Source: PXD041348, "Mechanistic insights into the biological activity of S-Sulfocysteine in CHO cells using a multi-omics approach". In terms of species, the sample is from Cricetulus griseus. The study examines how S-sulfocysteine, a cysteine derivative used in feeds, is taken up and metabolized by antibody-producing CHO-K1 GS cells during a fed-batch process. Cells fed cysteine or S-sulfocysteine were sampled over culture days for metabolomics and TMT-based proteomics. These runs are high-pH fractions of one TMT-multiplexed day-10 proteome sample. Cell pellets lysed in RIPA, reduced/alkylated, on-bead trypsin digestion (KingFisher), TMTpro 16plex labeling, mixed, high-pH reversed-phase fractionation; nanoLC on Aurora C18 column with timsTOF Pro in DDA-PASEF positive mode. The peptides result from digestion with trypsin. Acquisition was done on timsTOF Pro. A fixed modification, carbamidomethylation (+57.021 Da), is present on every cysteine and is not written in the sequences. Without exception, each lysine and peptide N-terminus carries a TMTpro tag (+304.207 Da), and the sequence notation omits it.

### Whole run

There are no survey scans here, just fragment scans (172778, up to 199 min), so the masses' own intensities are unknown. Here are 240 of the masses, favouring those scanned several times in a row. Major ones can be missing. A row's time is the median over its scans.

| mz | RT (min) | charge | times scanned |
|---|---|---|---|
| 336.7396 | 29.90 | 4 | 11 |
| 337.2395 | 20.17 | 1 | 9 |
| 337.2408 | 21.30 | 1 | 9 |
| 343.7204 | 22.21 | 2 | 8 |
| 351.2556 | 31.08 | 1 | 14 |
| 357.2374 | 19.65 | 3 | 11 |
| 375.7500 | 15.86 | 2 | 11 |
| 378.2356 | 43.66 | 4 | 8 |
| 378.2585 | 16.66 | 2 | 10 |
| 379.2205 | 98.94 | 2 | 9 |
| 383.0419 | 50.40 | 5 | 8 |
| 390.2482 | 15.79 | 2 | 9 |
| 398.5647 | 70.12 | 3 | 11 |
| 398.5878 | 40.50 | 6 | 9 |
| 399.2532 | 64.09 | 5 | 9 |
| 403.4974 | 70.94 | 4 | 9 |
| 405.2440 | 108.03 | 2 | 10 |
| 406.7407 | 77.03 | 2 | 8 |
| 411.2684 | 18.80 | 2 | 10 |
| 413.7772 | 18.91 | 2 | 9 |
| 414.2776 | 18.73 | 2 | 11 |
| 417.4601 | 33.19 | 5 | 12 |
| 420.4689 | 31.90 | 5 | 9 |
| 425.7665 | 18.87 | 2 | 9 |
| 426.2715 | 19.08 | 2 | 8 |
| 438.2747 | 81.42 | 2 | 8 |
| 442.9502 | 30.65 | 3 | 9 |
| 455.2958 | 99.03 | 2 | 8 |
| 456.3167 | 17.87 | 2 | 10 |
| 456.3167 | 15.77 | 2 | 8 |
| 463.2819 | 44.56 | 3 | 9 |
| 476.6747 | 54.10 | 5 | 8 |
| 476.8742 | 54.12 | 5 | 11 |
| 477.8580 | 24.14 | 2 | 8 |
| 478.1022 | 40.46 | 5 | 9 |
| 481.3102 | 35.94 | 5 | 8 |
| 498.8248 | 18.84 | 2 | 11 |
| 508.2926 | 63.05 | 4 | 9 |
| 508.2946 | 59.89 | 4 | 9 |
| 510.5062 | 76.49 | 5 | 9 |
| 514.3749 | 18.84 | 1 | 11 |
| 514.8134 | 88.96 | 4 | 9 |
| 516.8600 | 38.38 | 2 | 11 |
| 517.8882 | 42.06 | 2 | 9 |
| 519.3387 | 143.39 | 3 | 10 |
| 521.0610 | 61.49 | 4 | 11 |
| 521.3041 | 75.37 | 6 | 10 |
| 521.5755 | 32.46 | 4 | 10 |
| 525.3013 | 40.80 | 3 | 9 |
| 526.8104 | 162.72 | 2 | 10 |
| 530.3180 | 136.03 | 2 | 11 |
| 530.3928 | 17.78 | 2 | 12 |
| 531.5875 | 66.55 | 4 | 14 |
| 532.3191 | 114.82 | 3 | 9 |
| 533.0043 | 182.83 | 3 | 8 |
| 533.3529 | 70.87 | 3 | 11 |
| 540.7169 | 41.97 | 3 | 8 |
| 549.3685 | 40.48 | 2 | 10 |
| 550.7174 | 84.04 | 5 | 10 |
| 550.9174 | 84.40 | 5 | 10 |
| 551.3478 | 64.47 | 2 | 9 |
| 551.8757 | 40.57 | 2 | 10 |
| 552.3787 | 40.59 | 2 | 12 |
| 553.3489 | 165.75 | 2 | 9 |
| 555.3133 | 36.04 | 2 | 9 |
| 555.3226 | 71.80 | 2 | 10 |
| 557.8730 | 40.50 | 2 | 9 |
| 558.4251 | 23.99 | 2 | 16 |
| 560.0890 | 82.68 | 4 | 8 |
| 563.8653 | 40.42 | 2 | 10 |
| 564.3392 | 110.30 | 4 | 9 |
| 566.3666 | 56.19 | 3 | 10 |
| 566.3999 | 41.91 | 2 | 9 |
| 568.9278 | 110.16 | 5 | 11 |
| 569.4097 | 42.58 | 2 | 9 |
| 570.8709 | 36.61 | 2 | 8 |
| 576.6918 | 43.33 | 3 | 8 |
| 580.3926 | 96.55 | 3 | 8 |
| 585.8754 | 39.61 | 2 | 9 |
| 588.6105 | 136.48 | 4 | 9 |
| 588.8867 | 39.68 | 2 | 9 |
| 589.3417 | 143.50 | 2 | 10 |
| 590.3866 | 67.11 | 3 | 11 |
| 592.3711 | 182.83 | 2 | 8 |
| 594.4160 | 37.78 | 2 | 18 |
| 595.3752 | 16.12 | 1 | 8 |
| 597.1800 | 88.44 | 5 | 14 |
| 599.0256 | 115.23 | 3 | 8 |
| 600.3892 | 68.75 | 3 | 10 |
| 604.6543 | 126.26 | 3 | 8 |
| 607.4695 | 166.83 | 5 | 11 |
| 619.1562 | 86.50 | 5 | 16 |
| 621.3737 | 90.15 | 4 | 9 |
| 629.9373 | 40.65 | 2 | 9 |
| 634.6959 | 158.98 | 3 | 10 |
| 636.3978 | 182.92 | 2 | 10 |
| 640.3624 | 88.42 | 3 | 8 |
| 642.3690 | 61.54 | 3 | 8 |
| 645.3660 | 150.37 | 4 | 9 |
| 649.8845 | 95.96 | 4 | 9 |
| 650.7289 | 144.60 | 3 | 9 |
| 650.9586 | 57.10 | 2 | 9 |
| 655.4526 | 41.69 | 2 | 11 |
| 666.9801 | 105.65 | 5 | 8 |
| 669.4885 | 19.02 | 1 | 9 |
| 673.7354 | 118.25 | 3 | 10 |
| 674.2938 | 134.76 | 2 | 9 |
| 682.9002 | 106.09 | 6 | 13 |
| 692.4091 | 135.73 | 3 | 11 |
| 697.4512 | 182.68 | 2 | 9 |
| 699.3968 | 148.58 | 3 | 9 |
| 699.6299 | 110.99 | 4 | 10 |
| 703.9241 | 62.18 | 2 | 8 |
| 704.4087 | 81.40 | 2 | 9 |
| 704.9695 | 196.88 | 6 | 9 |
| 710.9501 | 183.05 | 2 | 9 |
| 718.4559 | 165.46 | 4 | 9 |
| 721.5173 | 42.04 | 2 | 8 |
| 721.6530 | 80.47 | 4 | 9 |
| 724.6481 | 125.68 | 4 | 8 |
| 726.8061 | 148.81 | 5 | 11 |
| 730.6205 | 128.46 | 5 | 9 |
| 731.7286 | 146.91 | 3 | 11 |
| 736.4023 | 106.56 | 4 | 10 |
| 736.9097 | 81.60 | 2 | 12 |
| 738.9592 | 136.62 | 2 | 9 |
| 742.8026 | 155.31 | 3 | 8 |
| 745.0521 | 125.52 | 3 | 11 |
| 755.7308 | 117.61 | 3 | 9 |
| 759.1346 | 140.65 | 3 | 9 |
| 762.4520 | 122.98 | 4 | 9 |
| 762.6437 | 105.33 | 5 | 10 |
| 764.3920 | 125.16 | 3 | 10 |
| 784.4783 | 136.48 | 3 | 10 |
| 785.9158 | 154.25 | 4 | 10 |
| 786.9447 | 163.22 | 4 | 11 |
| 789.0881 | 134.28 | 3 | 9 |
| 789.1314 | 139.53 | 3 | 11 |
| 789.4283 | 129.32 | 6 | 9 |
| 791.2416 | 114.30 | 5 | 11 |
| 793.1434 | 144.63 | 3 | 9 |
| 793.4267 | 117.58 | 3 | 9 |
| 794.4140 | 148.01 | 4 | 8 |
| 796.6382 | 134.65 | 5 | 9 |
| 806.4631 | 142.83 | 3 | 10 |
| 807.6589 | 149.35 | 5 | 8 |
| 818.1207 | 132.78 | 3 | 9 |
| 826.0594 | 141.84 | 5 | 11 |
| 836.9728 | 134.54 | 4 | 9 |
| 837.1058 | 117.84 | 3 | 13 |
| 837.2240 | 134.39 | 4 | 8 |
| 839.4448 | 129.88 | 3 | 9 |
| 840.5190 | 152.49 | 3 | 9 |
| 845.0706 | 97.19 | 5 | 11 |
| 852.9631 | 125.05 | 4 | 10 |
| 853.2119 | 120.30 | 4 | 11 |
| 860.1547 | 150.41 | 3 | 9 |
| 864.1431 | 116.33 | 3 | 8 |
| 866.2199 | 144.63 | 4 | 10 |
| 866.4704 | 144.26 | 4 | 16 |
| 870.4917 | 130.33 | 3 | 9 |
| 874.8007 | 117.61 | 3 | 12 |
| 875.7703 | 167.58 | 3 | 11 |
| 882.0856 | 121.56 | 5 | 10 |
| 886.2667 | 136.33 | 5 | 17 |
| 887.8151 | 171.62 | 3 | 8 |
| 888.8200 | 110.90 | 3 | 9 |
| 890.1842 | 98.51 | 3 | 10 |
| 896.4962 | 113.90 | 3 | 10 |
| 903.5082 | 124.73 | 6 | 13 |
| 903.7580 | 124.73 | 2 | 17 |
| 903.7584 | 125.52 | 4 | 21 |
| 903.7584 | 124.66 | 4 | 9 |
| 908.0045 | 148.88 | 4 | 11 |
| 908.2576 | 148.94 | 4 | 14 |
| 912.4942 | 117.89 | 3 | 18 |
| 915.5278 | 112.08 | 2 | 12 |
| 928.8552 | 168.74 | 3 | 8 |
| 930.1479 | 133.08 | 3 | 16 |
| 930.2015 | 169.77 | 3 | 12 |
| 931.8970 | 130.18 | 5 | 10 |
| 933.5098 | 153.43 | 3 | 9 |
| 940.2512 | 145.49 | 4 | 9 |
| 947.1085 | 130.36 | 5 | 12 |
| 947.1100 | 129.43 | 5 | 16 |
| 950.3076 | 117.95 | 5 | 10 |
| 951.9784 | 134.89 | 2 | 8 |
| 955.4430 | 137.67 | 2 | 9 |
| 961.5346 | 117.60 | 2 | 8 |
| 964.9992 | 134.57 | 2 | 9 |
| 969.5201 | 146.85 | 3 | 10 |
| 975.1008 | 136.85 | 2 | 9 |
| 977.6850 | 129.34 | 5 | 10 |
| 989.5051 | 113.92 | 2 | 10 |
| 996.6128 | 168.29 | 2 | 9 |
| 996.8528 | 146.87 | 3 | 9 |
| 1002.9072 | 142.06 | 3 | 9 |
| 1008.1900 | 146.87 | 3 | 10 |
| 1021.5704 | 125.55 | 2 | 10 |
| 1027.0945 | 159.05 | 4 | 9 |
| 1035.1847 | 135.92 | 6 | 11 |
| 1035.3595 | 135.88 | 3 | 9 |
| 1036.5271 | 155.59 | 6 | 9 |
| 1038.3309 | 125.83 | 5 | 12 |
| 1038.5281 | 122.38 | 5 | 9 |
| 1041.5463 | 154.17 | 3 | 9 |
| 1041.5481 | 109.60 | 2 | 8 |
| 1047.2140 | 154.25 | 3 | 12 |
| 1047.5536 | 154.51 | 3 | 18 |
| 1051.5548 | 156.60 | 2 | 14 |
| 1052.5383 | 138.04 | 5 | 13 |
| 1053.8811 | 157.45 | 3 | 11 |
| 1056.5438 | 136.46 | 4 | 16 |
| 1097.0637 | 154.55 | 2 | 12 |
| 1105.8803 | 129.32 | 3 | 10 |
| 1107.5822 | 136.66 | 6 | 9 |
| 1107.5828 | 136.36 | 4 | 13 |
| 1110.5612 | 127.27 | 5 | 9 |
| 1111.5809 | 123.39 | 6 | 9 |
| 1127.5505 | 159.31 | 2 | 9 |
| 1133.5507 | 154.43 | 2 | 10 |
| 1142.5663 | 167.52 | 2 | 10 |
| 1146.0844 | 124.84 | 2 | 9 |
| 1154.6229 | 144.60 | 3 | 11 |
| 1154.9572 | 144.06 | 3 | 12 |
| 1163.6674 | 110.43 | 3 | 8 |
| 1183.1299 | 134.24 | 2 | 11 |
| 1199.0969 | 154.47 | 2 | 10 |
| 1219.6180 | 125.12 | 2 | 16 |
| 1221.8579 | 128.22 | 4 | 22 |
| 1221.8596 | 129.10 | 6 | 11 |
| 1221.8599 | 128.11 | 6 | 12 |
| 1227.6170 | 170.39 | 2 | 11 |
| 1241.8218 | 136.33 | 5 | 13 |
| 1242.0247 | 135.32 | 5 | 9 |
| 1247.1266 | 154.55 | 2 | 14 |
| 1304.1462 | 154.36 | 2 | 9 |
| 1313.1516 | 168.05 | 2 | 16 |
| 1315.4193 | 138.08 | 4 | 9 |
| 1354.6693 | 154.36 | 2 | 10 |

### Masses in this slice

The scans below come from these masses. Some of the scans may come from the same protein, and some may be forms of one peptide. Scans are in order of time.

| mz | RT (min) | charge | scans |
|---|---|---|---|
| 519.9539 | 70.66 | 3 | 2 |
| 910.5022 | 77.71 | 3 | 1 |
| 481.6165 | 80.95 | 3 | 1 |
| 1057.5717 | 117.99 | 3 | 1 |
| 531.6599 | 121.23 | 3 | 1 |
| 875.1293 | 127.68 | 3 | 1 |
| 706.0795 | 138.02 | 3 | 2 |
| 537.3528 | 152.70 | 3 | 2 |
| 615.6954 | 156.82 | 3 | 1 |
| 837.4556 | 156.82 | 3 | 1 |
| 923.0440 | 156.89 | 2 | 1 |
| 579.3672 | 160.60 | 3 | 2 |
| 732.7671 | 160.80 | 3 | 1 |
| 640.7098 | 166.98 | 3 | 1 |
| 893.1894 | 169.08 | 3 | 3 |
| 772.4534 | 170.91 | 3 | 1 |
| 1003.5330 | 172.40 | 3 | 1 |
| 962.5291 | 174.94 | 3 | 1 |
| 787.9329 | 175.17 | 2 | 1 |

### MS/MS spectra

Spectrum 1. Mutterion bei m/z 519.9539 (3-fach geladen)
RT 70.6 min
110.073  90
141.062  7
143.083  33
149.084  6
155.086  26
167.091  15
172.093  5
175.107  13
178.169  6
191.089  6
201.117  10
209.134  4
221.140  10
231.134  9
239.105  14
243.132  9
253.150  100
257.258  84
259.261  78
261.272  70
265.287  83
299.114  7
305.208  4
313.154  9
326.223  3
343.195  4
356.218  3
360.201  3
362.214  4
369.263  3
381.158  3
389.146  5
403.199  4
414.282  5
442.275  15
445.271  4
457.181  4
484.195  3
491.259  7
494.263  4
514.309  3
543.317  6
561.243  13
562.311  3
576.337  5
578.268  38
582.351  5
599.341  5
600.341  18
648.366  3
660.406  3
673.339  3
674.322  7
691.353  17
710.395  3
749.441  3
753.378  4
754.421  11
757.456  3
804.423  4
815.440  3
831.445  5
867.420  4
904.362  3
What each peak is: 360.201 [y3] | 578.268 [y5] | 691.353 [y6] | 442.275 [b1] | 543.317 [b2] | 600.341 [b3] | 754.421 [b5] | 172.093 [y3-NH3++] | 561.243 [y5-NH3] | 673.339 [y6-H2O] | 674.322 [y6-NH3] | 414.282 [a1] | 403.199 [internal-LSMA] | 110.073 [immonium H]
Candidates, best first: {"HTGPGLLSMANR": "firm"}

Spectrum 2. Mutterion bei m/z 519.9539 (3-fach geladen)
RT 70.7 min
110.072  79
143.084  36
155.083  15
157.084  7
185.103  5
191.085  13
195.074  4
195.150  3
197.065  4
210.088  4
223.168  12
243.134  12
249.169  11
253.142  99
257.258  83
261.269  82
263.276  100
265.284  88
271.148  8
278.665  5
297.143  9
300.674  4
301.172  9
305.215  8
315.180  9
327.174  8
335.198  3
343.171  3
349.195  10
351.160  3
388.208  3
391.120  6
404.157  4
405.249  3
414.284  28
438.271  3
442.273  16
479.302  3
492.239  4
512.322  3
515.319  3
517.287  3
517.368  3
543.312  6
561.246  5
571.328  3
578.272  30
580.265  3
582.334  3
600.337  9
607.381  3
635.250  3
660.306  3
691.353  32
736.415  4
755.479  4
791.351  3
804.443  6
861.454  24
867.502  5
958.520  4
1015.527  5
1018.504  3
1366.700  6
The same precursor as scan 1 and at about the same time. Recurring here: that scan's b1, b2, b3, y5 and y6.
What each peak is: 578.272 [y5] | 691.353 [y6] | 804.443 [y7] | 861.454 [y8] | 958.520 [y9] | 1015.527 [y10] | 442.273 [b1] | 543.312 [b2] | 600.337 [b3] | 300.674 [b3++] | 349.195 [b4++] | 867.502 [b6] | 271.148 [y2-H2O] | 343.171 [y3-NH3] | 561.246 [y5-NH3] | 582.334 [b3-H2O] | 736.415 [b5-H2O] | 1366.700 [b11-NH3] | 414.284 [a1] | 515.319 [a2] | 404.157 [internal-SMAN] | 110.072 [immonium H] | 305.215 [tag ion]
Candidates, best first: {"HTGPGLLSMANR": "firm"}

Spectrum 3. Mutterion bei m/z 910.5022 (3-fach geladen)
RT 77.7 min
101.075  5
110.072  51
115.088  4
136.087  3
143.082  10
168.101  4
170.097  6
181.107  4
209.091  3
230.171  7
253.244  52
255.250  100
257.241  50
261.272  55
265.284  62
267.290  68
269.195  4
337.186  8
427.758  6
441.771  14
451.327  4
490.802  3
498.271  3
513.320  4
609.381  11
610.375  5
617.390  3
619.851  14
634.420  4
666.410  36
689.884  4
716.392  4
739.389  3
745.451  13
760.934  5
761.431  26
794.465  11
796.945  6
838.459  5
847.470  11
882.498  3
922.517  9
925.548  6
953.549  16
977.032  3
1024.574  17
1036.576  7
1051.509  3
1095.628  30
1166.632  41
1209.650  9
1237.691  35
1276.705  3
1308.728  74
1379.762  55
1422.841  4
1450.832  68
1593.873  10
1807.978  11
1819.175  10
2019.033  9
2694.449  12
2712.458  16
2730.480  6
What each peak is: 451.327 [y1] | 609.381 [y3] | 666.410 [y4] | 794.465 [y5] | 922.517 [y6] | 1036.576 [y7] | 617.390 [b3] | 745.451 [b4] | 882.498 [b5] | 953.549 [b6] | 1024.574 [b7] | 1095.628 [b8] | 1237.691 [b10] | 1308.728 [b11] | 1379.762 [b12] | 1450.832 [b13] | 761.431 [b14++] | 796.945 [b15++] | 847.470 [b16++] | 1807.978 [b17] | 838.459 [b16-H2O++] | 925.548 [a6] | 115.088 [internal-AA-CO] | 143.082 [internal-AA] | 110.072 [immonium H]
Candidates, best first: {"LAQQHAAAAAAAAAATNQQGSAK": "firm"}

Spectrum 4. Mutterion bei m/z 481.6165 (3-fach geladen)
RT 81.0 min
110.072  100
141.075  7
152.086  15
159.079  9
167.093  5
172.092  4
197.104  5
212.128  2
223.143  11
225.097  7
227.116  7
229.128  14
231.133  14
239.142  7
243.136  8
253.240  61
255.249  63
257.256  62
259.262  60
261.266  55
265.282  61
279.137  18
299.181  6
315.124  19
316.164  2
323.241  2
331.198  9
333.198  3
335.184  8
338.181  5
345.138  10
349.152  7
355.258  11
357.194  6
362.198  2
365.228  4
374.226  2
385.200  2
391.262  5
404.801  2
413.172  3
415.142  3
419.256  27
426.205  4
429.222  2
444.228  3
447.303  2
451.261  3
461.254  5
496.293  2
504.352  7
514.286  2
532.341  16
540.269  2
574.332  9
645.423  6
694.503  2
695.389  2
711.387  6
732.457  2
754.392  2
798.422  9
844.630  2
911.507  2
What each peak is: 461.254 [y4] | 574.332 [y5] | 711.387 [y6] | 798.422 [y7] | 911.507 [y8] | 419.256 [b1] | 532.341 [b2] | 645.423 [b3] | 732.457 [b4] | 316.164 [y3-NH3] | 391.262 [a1] | 504.352 [a2] | 338.181 [internal-LSH] | 110.072 [immonium H]
Candidates, best first: {"NLLSHLQTGR": "firm"}

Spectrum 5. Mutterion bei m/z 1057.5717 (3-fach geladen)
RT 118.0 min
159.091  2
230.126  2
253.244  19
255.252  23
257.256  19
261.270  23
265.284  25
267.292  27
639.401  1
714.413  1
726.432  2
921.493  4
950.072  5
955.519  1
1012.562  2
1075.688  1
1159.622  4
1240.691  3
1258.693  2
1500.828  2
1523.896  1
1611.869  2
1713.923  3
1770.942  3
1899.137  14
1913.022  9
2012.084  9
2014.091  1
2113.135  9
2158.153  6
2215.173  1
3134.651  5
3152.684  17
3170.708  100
What each peak is: 639.401 [y3] | 726.432 [y4] | 1012.562 [y7] | 1159.622 [y8] | 1258.693 [y9] | 1713.923 [b9] | 1770.942 [b10] | 921.493 [b11++] | 1913.022 [b12] | 2012.084 [b13] | 1240.691 [y9-H2O] | 3170.708 [parent] | 159.091 [immonium W]
Candidates, best first: {"DKNFQWANTGAAVFGTQSTSK": "good"}

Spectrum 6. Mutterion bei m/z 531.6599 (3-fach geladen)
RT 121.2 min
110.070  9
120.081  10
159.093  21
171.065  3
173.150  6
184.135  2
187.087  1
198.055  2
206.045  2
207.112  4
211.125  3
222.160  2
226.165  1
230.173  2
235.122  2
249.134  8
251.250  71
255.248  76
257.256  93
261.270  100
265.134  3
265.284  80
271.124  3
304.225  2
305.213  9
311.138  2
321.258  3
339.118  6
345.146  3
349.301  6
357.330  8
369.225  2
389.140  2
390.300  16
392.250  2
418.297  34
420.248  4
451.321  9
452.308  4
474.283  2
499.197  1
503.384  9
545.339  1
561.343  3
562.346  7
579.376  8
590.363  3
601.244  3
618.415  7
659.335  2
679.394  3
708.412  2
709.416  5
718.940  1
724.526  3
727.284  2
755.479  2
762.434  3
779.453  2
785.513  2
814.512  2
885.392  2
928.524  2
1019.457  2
What each peak is: 451.321 [y1] | 226.165 [y1++] | 579.376 [y2] | 708.412 [y3] | 779.453 [y4] | 418.297 [b1] | 814.512 [b4] | 562.346 [y2-NH3] | 762.434 [y4-NH3] | 390.300 [a1] | 503.384 [a2] | 159.093 [immonium W] | 305.213 [tag ion]
Candidates, best first: {"IIPWAEQK": "firm"}

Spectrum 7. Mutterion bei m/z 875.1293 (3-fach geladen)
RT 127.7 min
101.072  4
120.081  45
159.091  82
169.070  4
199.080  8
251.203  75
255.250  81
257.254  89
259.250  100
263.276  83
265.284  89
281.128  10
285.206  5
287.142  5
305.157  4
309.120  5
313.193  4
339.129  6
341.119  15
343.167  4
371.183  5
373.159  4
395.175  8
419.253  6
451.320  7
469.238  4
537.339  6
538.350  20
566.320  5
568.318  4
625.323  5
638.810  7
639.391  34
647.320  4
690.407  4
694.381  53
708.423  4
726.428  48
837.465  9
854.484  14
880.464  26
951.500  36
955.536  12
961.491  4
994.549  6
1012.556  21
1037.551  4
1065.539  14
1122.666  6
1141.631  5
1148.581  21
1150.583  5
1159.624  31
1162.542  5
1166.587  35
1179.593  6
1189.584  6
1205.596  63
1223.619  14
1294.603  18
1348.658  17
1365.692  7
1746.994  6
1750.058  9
Relative to scan 5, this peptide measures about 547.33 Da lighter. Recurring here: scan 5's y3, y4, y7 and y8. Shifted by that mass: that scan's b9 to 1166.587 (b7 here), b10 to 1223.619 (b8 here), b12 to 1365.692 (b10 here).
What each peak is: 451.320 [y1] | 538.350 [y2] | 639.391 [y3] | 726.428 [y4] | 854.484 [y5] | 955.536 [y6] | 1012.556 [y7] | 1159.624 [y8] | 419.253 [b1] | 566.320 [b2] | 694.381 [b3] | 880.464 [b4] | 951.500 [b5] | 1065.539 [b6] | 1166.587 [b7] | 1223.619 [b8] | 1365.692 [b10] | 708.423 [y4-H2O] | 837.465 [y5-NH3] | 994.549 [y7-H2O] | 1141.631 [y8-H2O] | 1148.581 [b7-H2O] | 1205.596 [b8-H2O] | 1348.658 [b10-NH3] | 1037.551 [a6] | 101.072 [immonium Q] | 120.081 [immonium F] | 159.091 [immonium W]
Candidates, best first: {"NFQWANTGAAVFGTQSTSK": "firm"}

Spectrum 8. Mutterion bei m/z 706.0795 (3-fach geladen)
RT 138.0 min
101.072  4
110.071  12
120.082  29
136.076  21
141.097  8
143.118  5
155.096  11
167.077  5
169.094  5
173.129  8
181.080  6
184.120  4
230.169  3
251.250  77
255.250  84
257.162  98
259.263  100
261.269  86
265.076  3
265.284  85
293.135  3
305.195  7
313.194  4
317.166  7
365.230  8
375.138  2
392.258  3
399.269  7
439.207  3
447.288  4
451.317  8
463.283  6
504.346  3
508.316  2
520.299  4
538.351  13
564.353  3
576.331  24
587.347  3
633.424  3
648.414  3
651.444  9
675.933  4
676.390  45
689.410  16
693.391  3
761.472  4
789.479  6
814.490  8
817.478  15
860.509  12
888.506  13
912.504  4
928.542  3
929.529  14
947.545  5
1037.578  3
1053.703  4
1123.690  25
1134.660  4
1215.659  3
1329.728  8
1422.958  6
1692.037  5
What each peak is: 451.317 [y1] | 538.351 [y2] | 651.444 [y3] | 814.490 [y4] | 928.542 [y5] | 463.283 [b2] | 676.390 [b4] | 789.479 [b5] | 860.509 [b6] | 947.545 [b7] | 633.424 [y3-H2O] | 520.299 [y6-NH3++] | 576.331 [y7-H2O++] | 929.529 [b7-H2O] | 101.072 [immonium Q] | 136.076 [immonium Y]
Candidates, best first: {"SAVNIASIQNYLSK": "firm"}

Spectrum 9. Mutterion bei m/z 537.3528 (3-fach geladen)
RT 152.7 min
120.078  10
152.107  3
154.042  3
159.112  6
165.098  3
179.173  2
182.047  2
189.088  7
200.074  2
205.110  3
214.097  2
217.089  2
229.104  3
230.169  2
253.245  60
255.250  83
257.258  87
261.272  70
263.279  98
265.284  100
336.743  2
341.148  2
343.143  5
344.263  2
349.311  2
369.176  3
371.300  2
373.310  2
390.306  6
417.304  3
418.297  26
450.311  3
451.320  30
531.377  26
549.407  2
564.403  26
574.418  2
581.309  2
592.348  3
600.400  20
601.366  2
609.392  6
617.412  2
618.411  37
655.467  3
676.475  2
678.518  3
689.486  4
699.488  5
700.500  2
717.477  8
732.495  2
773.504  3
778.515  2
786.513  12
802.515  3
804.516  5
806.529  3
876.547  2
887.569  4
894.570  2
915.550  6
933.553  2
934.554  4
What each peak is: 451.320 [y1] | 564.403 [y2] | 806.529 [y4] | 418.297 [b1] | 531.377 [b2] | 618.411 [b3] | 717.477 [b4] | 804.516 [b5] | 933.553 [b6] | 600.400 [b3-H2O] | 786.513 [b5-H2O] | 915.550 [b6-H2O] | 390.306 [a1] | 689.486 [a4]
Candidates, best first: {"ILSVSELLK": "firm"}

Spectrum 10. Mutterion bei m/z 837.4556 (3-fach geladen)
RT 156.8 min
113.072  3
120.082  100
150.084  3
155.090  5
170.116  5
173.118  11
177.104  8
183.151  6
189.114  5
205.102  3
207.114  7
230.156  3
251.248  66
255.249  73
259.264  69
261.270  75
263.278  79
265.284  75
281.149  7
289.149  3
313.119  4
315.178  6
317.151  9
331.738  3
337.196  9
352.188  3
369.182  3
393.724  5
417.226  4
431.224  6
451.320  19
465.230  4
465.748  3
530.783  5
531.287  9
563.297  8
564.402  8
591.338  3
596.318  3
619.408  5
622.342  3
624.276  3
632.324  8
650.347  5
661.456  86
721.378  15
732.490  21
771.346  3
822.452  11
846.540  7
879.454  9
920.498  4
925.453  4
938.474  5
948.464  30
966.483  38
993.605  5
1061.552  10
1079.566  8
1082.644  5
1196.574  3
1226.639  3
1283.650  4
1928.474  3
What each peak is: 451.320 [y1] | 564.402 [y2] | 661.456 [y3] | 732.490 [y4] | 846.540 [y5] | 993.605 [y6] | 650.347 [b4] | 721.378 [b5] | 879.454 [b7] | 966.483 [b8] | 1079.566 [b9] | 1226.639 [b10] | 1283.650 [b11] | 632.324 [b4-H2O] | 948.464 [b8-H2O] | 1061.552 [b9-H2O] | 120.082 [immonium F]
Candidates, best first: {"GNSSATGSLFGFSFNAPLK": "firm"}

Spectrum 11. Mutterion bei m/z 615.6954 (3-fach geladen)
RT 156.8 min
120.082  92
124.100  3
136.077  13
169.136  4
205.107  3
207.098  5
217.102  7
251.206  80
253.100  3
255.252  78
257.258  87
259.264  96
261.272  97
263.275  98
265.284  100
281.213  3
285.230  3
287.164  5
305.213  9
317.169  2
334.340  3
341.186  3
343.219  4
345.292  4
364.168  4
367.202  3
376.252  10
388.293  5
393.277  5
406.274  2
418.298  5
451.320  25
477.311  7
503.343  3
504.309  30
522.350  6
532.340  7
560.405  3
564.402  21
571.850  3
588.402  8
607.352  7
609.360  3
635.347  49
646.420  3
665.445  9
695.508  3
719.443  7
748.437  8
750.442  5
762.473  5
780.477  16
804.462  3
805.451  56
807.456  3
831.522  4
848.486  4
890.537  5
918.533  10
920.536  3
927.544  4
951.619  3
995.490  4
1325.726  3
What each peak is: 451.320 [y1] | 564.402 [y2] | 665.445 [y3] | 780.477 [y4] | 927.544 [y5] | 376.252 [b1] | 504.309 [b2] | 635.347 [b3] | 748.437 [b4] | 805.451 [b5] | 918.533 [b6] | 762.473 [y4-H2O] | 607.352 [a3] | 890.537 [a6] | 120.082 [immonium F] | 305.213 [tag ion]
Candidates, best first: {"AQMLGLFDTLK": "firm"}

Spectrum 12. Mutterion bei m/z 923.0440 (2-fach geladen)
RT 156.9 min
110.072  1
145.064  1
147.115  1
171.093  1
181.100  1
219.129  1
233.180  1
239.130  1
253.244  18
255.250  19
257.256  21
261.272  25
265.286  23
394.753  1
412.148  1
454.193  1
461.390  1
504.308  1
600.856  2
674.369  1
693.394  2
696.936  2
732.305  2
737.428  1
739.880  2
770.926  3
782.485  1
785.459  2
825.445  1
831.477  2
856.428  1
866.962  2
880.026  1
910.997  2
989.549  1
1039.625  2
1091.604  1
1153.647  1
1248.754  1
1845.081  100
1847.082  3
What each peak is: 504.308 [b2] | 1845.081 [parent]
Candidates, best first: {"AQMLGLFDTLK": "tentative"}

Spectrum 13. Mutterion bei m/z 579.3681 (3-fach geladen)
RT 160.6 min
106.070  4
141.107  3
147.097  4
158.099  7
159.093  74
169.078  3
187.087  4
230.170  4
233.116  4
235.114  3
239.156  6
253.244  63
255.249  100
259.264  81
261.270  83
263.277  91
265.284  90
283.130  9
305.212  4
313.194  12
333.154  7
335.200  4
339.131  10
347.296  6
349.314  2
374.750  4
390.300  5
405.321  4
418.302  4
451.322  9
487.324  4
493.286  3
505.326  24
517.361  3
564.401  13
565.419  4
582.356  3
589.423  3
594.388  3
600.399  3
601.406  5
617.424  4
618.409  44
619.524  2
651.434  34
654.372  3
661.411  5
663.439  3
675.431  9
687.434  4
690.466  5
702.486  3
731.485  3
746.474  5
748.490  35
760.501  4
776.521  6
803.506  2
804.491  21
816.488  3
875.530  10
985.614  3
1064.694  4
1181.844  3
What each peak is: 451.322 [y1] | 564.401 [y2] | 651.434 [y3] | 748.490 [y4] | 374.750 [y4++] | 418.302 [b1] | 505.326 [b2] | 618.409 [b3] | 804.491 [b4] | 875.530 [b5] | 487.324 [b2-H2O] | 600.399 [b3-H2O] | 390.300 [a1] | 159.093 [immonium W] | 305.212 [tag ion]
Candidates, best first: {"LSIWAIPSLK": "firm"}

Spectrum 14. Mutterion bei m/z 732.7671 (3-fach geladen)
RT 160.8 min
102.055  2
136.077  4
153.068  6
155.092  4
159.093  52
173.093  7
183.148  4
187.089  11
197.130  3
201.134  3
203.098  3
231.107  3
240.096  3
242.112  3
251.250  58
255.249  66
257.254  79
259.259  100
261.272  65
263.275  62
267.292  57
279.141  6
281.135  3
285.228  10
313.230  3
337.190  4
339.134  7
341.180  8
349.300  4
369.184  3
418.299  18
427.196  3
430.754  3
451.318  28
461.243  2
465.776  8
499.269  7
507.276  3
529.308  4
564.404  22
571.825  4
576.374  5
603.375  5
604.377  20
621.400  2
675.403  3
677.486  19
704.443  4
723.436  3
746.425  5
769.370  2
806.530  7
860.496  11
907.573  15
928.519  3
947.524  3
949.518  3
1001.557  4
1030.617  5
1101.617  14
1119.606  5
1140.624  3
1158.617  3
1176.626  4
What each peak is: 451.318 [y1] | 564.404 [y2] | 677.486 [y3] | 806.530 [y4] | 907.573 [y5] | 418.299 [b1] | 604.377 [b2] | 860.496 [b4] | 947.524 [b5] | 1119.606 [b7] | 1176.626 [b8] | 1158.617 [b8-H2O] | 576.374 [a2] | 704.443 [a3] | 102.055 [immonium E] | 159.093 [immonium W]
Candidates, best first: {"LWQQSTAGLTELLK": "firm"}

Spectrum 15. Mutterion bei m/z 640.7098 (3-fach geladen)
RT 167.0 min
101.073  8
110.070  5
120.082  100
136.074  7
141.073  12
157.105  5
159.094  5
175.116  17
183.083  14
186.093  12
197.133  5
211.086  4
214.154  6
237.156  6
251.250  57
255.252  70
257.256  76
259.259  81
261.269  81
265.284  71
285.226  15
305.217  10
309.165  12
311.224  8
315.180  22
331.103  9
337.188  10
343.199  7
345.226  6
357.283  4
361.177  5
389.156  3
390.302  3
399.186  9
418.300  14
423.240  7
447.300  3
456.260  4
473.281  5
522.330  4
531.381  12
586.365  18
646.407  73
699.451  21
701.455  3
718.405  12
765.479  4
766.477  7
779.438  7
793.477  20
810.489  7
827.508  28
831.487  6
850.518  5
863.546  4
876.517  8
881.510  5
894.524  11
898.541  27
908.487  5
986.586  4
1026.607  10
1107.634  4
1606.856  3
What each peak is: 175.116 [y1] | 345.226 [y3] | 473.281 [y4] | 586.365 [y5] | 699.451 [y6] | 827.508 [y7] | 898.541 [y8] | 1026.607 [y9] | 418.300 [b1] | 531.381 [b2] | 646.407 [b3] | 793.477 [b4] | 894.524 [b5] | 456.260 [y4-NH3] | 810.489 [y7-NH3] | 881.510 [y8-NH3] | 876.517 [b5-H2O] | 390.302 [a1] | 765.479 [a4] | 120.082 [immonium F]
Candidates, best first: {"LLDFTQAQLLQGLR": "firm"}

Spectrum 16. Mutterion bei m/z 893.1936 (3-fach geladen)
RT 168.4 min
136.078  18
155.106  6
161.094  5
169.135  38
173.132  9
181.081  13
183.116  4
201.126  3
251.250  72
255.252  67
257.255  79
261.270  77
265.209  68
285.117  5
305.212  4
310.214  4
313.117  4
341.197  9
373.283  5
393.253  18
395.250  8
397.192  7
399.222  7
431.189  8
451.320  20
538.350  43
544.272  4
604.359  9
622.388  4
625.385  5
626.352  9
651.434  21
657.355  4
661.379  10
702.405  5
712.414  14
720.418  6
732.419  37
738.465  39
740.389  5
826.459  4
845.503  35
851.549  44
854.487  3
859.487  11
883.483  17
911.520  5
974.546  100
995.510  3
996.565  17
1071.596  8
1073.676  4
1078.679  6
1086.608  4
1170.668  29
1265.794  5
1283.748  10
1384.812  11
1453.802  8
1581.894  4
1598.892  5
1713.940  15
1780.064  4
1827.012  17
What each peak is: 451.320 [y1] | 538.350 [y2] | 651.434 [y3] | 738.465 [y4] | 851.549 [y5] | 1078.679 [y7] | 604.359 [b3] | 661.379 [b4] | 732.419 [b5] | 845.503 [b6] | 974.546 [b7] | 1071.596 [b8] | 1170.668 [b9] | 1283.748 [b10] | 1713.940 [b14] | 1827.012 [b15] | 310.214 [internal-PVL] | 431.189 [internal-TSQN] | 626.352 [internal-PVLTSQ] | 305.212 [tag ion]
Candidates, best first: {"DALGALEPVLTSQNILSISK": "firm"}

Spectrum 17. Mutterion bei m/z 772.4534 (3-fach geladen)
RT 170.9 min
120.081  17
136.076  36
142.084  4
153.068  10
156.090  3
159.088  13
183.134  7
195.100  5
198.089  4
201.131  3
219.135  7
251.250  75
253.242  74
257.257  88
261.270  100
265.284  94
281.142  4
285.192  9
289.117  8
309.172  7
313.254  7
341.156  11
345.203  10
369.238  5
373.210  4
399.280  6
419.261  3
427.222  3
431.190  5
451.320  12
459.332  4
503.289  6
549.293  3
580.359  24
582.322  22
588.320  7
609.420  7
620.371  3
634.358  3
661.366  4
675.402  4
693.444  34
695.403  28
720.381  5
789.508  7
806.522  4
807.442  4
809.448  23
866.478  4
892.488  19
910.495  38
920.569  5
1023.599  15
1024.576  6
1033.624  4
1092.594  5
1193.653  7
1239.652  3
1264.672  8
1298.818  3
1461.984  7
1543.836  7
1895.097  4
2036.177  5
What each peak is: 451.320 [y1] | 580.359 [y2] | 693.444 [y3] | 806.522 [y4] | 920.569 [y5] | 419.261 [b1] | 582.322 [b2] | 695.403 [b3] | 809.448 [b4] | 910.495 [b5] | 1023.599 [b6] | 789.508 [y4-NH3] | 892.488 [b5-H2O] | 1092.594 [b7-H2O] | 1193.653 [b8-H2O] | 1264.672 [b9-H2O] | 373.210 [internal-LSTA] | 136.076 [immonium Y]
Candidates, best first: {"NYLNTLSTALNILEK": "firm"}

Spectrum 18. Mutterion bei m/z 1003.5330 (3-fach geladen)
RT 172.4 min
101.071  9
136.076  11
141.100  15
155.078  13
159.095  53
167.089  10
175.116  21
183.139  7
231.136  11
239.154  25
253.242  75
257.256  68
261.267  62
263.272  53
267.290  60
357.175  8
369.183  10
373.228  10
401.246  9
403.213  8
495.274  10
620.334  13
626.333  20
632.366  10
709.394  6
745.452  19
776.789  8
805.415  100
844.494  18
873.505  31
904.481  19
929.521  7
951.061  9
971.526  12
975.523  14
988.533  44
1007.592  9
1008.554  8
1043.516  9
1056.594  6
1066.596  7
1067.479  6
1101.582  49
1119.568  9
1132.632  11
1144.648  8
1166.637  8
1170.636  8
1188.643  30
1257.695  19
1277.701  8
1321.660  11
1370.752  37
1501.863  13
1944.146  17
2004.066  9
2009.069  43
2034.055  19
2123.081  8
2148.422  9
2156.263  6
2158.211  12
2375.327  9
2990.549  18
What each peak is: 175.116 [y1] | 805.415 [y7] | 403.213 [y7++] | 904.481 [y8] | 975.523 [y9] | 1321.660 [y12] | 632.366 [b3] | 745.452 [b4] | 873.505 [b5] | 988.533 [b6] | 1188.643 [b8] | 1501.863 [b11] | 2034.055 [b15] | 1170.636 [b8-H2O] | 1370.752 [b10-H2O] | 357.175 [internal-LQD] | 101.071 [immonium Q]
Candidates, best first: {"AQQLQDISSLLWTNMAVPSVAEFR": "good"}

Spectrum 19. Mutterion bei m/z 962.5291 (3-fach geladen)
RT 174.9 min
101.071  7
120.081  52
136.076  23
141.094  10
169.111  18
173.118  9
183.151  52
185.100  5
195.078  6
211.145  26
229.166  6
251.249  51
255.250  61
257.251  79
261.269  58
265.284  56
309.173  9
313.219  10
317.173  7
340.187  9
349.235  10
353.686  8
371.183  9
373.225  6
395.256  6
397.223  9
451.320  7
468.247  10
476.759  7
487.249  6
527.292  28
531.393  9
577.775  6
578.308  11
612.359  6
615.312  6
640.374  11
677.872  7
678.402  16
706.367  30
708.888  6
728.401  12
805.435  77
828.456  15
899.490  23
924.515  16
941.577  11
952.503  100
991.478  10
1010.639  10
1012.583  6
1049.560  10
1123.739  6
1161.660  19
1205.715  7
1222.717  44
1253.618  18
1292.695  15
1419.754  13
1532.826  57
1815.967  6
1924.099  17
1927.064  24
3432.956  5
What each peak is: 527.292 [y5] | 640.374 [y6] | 828.456 [y8] | 899.490 [y9] | 1012.583 [y10] | 1222.717 [y12] | 578.308 [b3] | 706.367 [b4] | 805.435 [b5] | 952.503 [b6] | 1049.560 [b7] | 1419.754 [b10] | 1532.826 [b11] | 340.187 [internal-PLE] | 468.247 [internal-PLEQ] | 101.071 [immonium Q] | 120.081 [immonium F]
Candidates, best first: {"DSAQVFPLEQLMPLLATSLPPASR": "firm"}

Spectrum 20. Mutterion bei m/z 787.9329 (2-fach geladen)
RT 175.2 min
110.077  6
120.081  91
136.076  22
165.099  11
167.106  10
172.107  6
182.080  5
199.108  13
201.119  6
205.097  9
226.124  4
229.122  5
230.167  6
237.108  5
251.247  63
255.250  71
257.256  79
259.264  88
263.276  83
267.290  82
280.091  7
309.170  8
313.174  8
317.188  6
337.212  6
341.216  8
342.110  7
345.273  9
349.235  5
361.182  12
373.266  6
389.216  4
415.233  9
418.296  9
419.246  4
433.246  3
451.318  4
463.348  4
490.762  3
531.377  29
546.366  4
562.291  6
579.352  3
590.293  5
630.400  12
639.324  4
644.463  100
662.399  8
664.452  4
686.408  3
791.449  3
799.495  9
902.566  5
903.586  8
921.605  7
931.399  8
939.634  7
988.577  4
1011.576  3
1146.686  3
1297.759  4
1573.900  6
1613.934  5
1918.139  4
What each peak is: 182.080 [y1] | 342.110 [y2] | 931.399 [y7] | 418.296 [b1] | 531.377 [b2] | 644.463 [b3] | 921.605 [b6-H2O] | 590.293 [internal-PPTFF] | 120.081 [immonium F] | 136.076 [immonium Y]
Candidates, best first: {"LLLPPTFFCY": "firm"}

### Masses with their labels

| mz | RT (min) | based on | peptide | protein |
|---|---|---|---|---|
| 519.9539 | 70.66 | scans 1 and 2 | HTGPGLLSMANR | Ranbp2 |
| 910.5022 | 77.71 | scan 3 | LAQQHAAAAAAAAAATNQQGSAK | Tbl1xr1 |
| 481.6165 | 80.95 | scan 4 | NLLSHLQTGR | Mdn1 |
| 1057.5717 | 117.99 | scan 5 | DKNFQWANTGAAVFGTQSTSK | Ranbp2 |
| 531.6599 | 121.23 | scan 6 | IIPWAEQK | Nbas |
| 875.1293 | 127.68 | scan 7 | NFQWANTGAAVFGTQSTSK | Ranbp2 |
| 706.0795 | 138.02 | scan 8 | SAVNIASIQNYLSK | Nbas |
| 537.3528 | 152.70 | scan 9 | ILSVSELLK | Nbas |
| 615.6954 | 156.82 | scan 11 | AQMLGLFDTLK | Nbas |
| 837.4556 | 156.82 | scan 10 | GNSSATGSLFGFSFNAPLK | Ranbp2 |
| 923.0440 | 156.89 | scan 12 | AQMLGLFDTLK (uncertain) | Nbas, if the peptide is right |
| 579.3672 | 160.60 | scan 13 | LSIWAIPSLK | Nbas |
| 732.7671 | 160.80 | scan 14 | LWQQSTAGLTELLK | Mdn1 |
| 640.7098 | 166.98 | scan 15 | LLDFTQAQLLQGLR | Nbas |
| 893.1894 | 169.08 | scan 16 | DALGALEPVLTSQNILSISK | Nbas |
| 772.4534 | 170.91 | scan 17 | NYLNTLSTALNILEK | Rnf31 |
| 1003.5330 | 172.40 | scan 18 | AQQLQDISSLLWTNMAVPSVAEFR | Mdn1 |
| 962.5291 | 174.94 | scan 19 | DSAQVFPLEQLMPLLATSLPPASR | Rnf31 |
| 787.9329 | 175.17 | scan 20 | LLLPPTFFCY | Ranbp2 |

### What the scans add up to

- Scans 1, 2, 5, 7, 10 and 20: 5 peptides of E3 SUMO-protein ligase RanBP2 (Ranbp2, A0A8C2QC64). These scans cover residues 2415-2433, 2527-2536, 2742-2762 and 3022-3033 of its 3094 residues.
- Scans 4, 14 and 18: 3 peptides of Midasin (Mdn1, A0A9J7FJL6). These scans cover residues 3098-3121, 3262-3271 and 4371-4384 of its 5586 residues.
- Scans 6, 8, 9, 11, 13, 15 and 16: 7 peptides of Neuroblastoma-amplified sequence isoform X1 (Nbas, A0A9J7G9A5). These scans cover residues 341-350, 563-576, 787-794, 1042-1050, 1626-1639, 1710-1720 and 1796-1815 of its 2360 residues. Scan 12 may belong here too.
- Scans 17 and 19: 2 peptides of E3 ubiquitin-protein ligase RNF31 (Rnf31, G3HDE2). These scans cover residues 23-46 and 66-80 of its 1065 residues.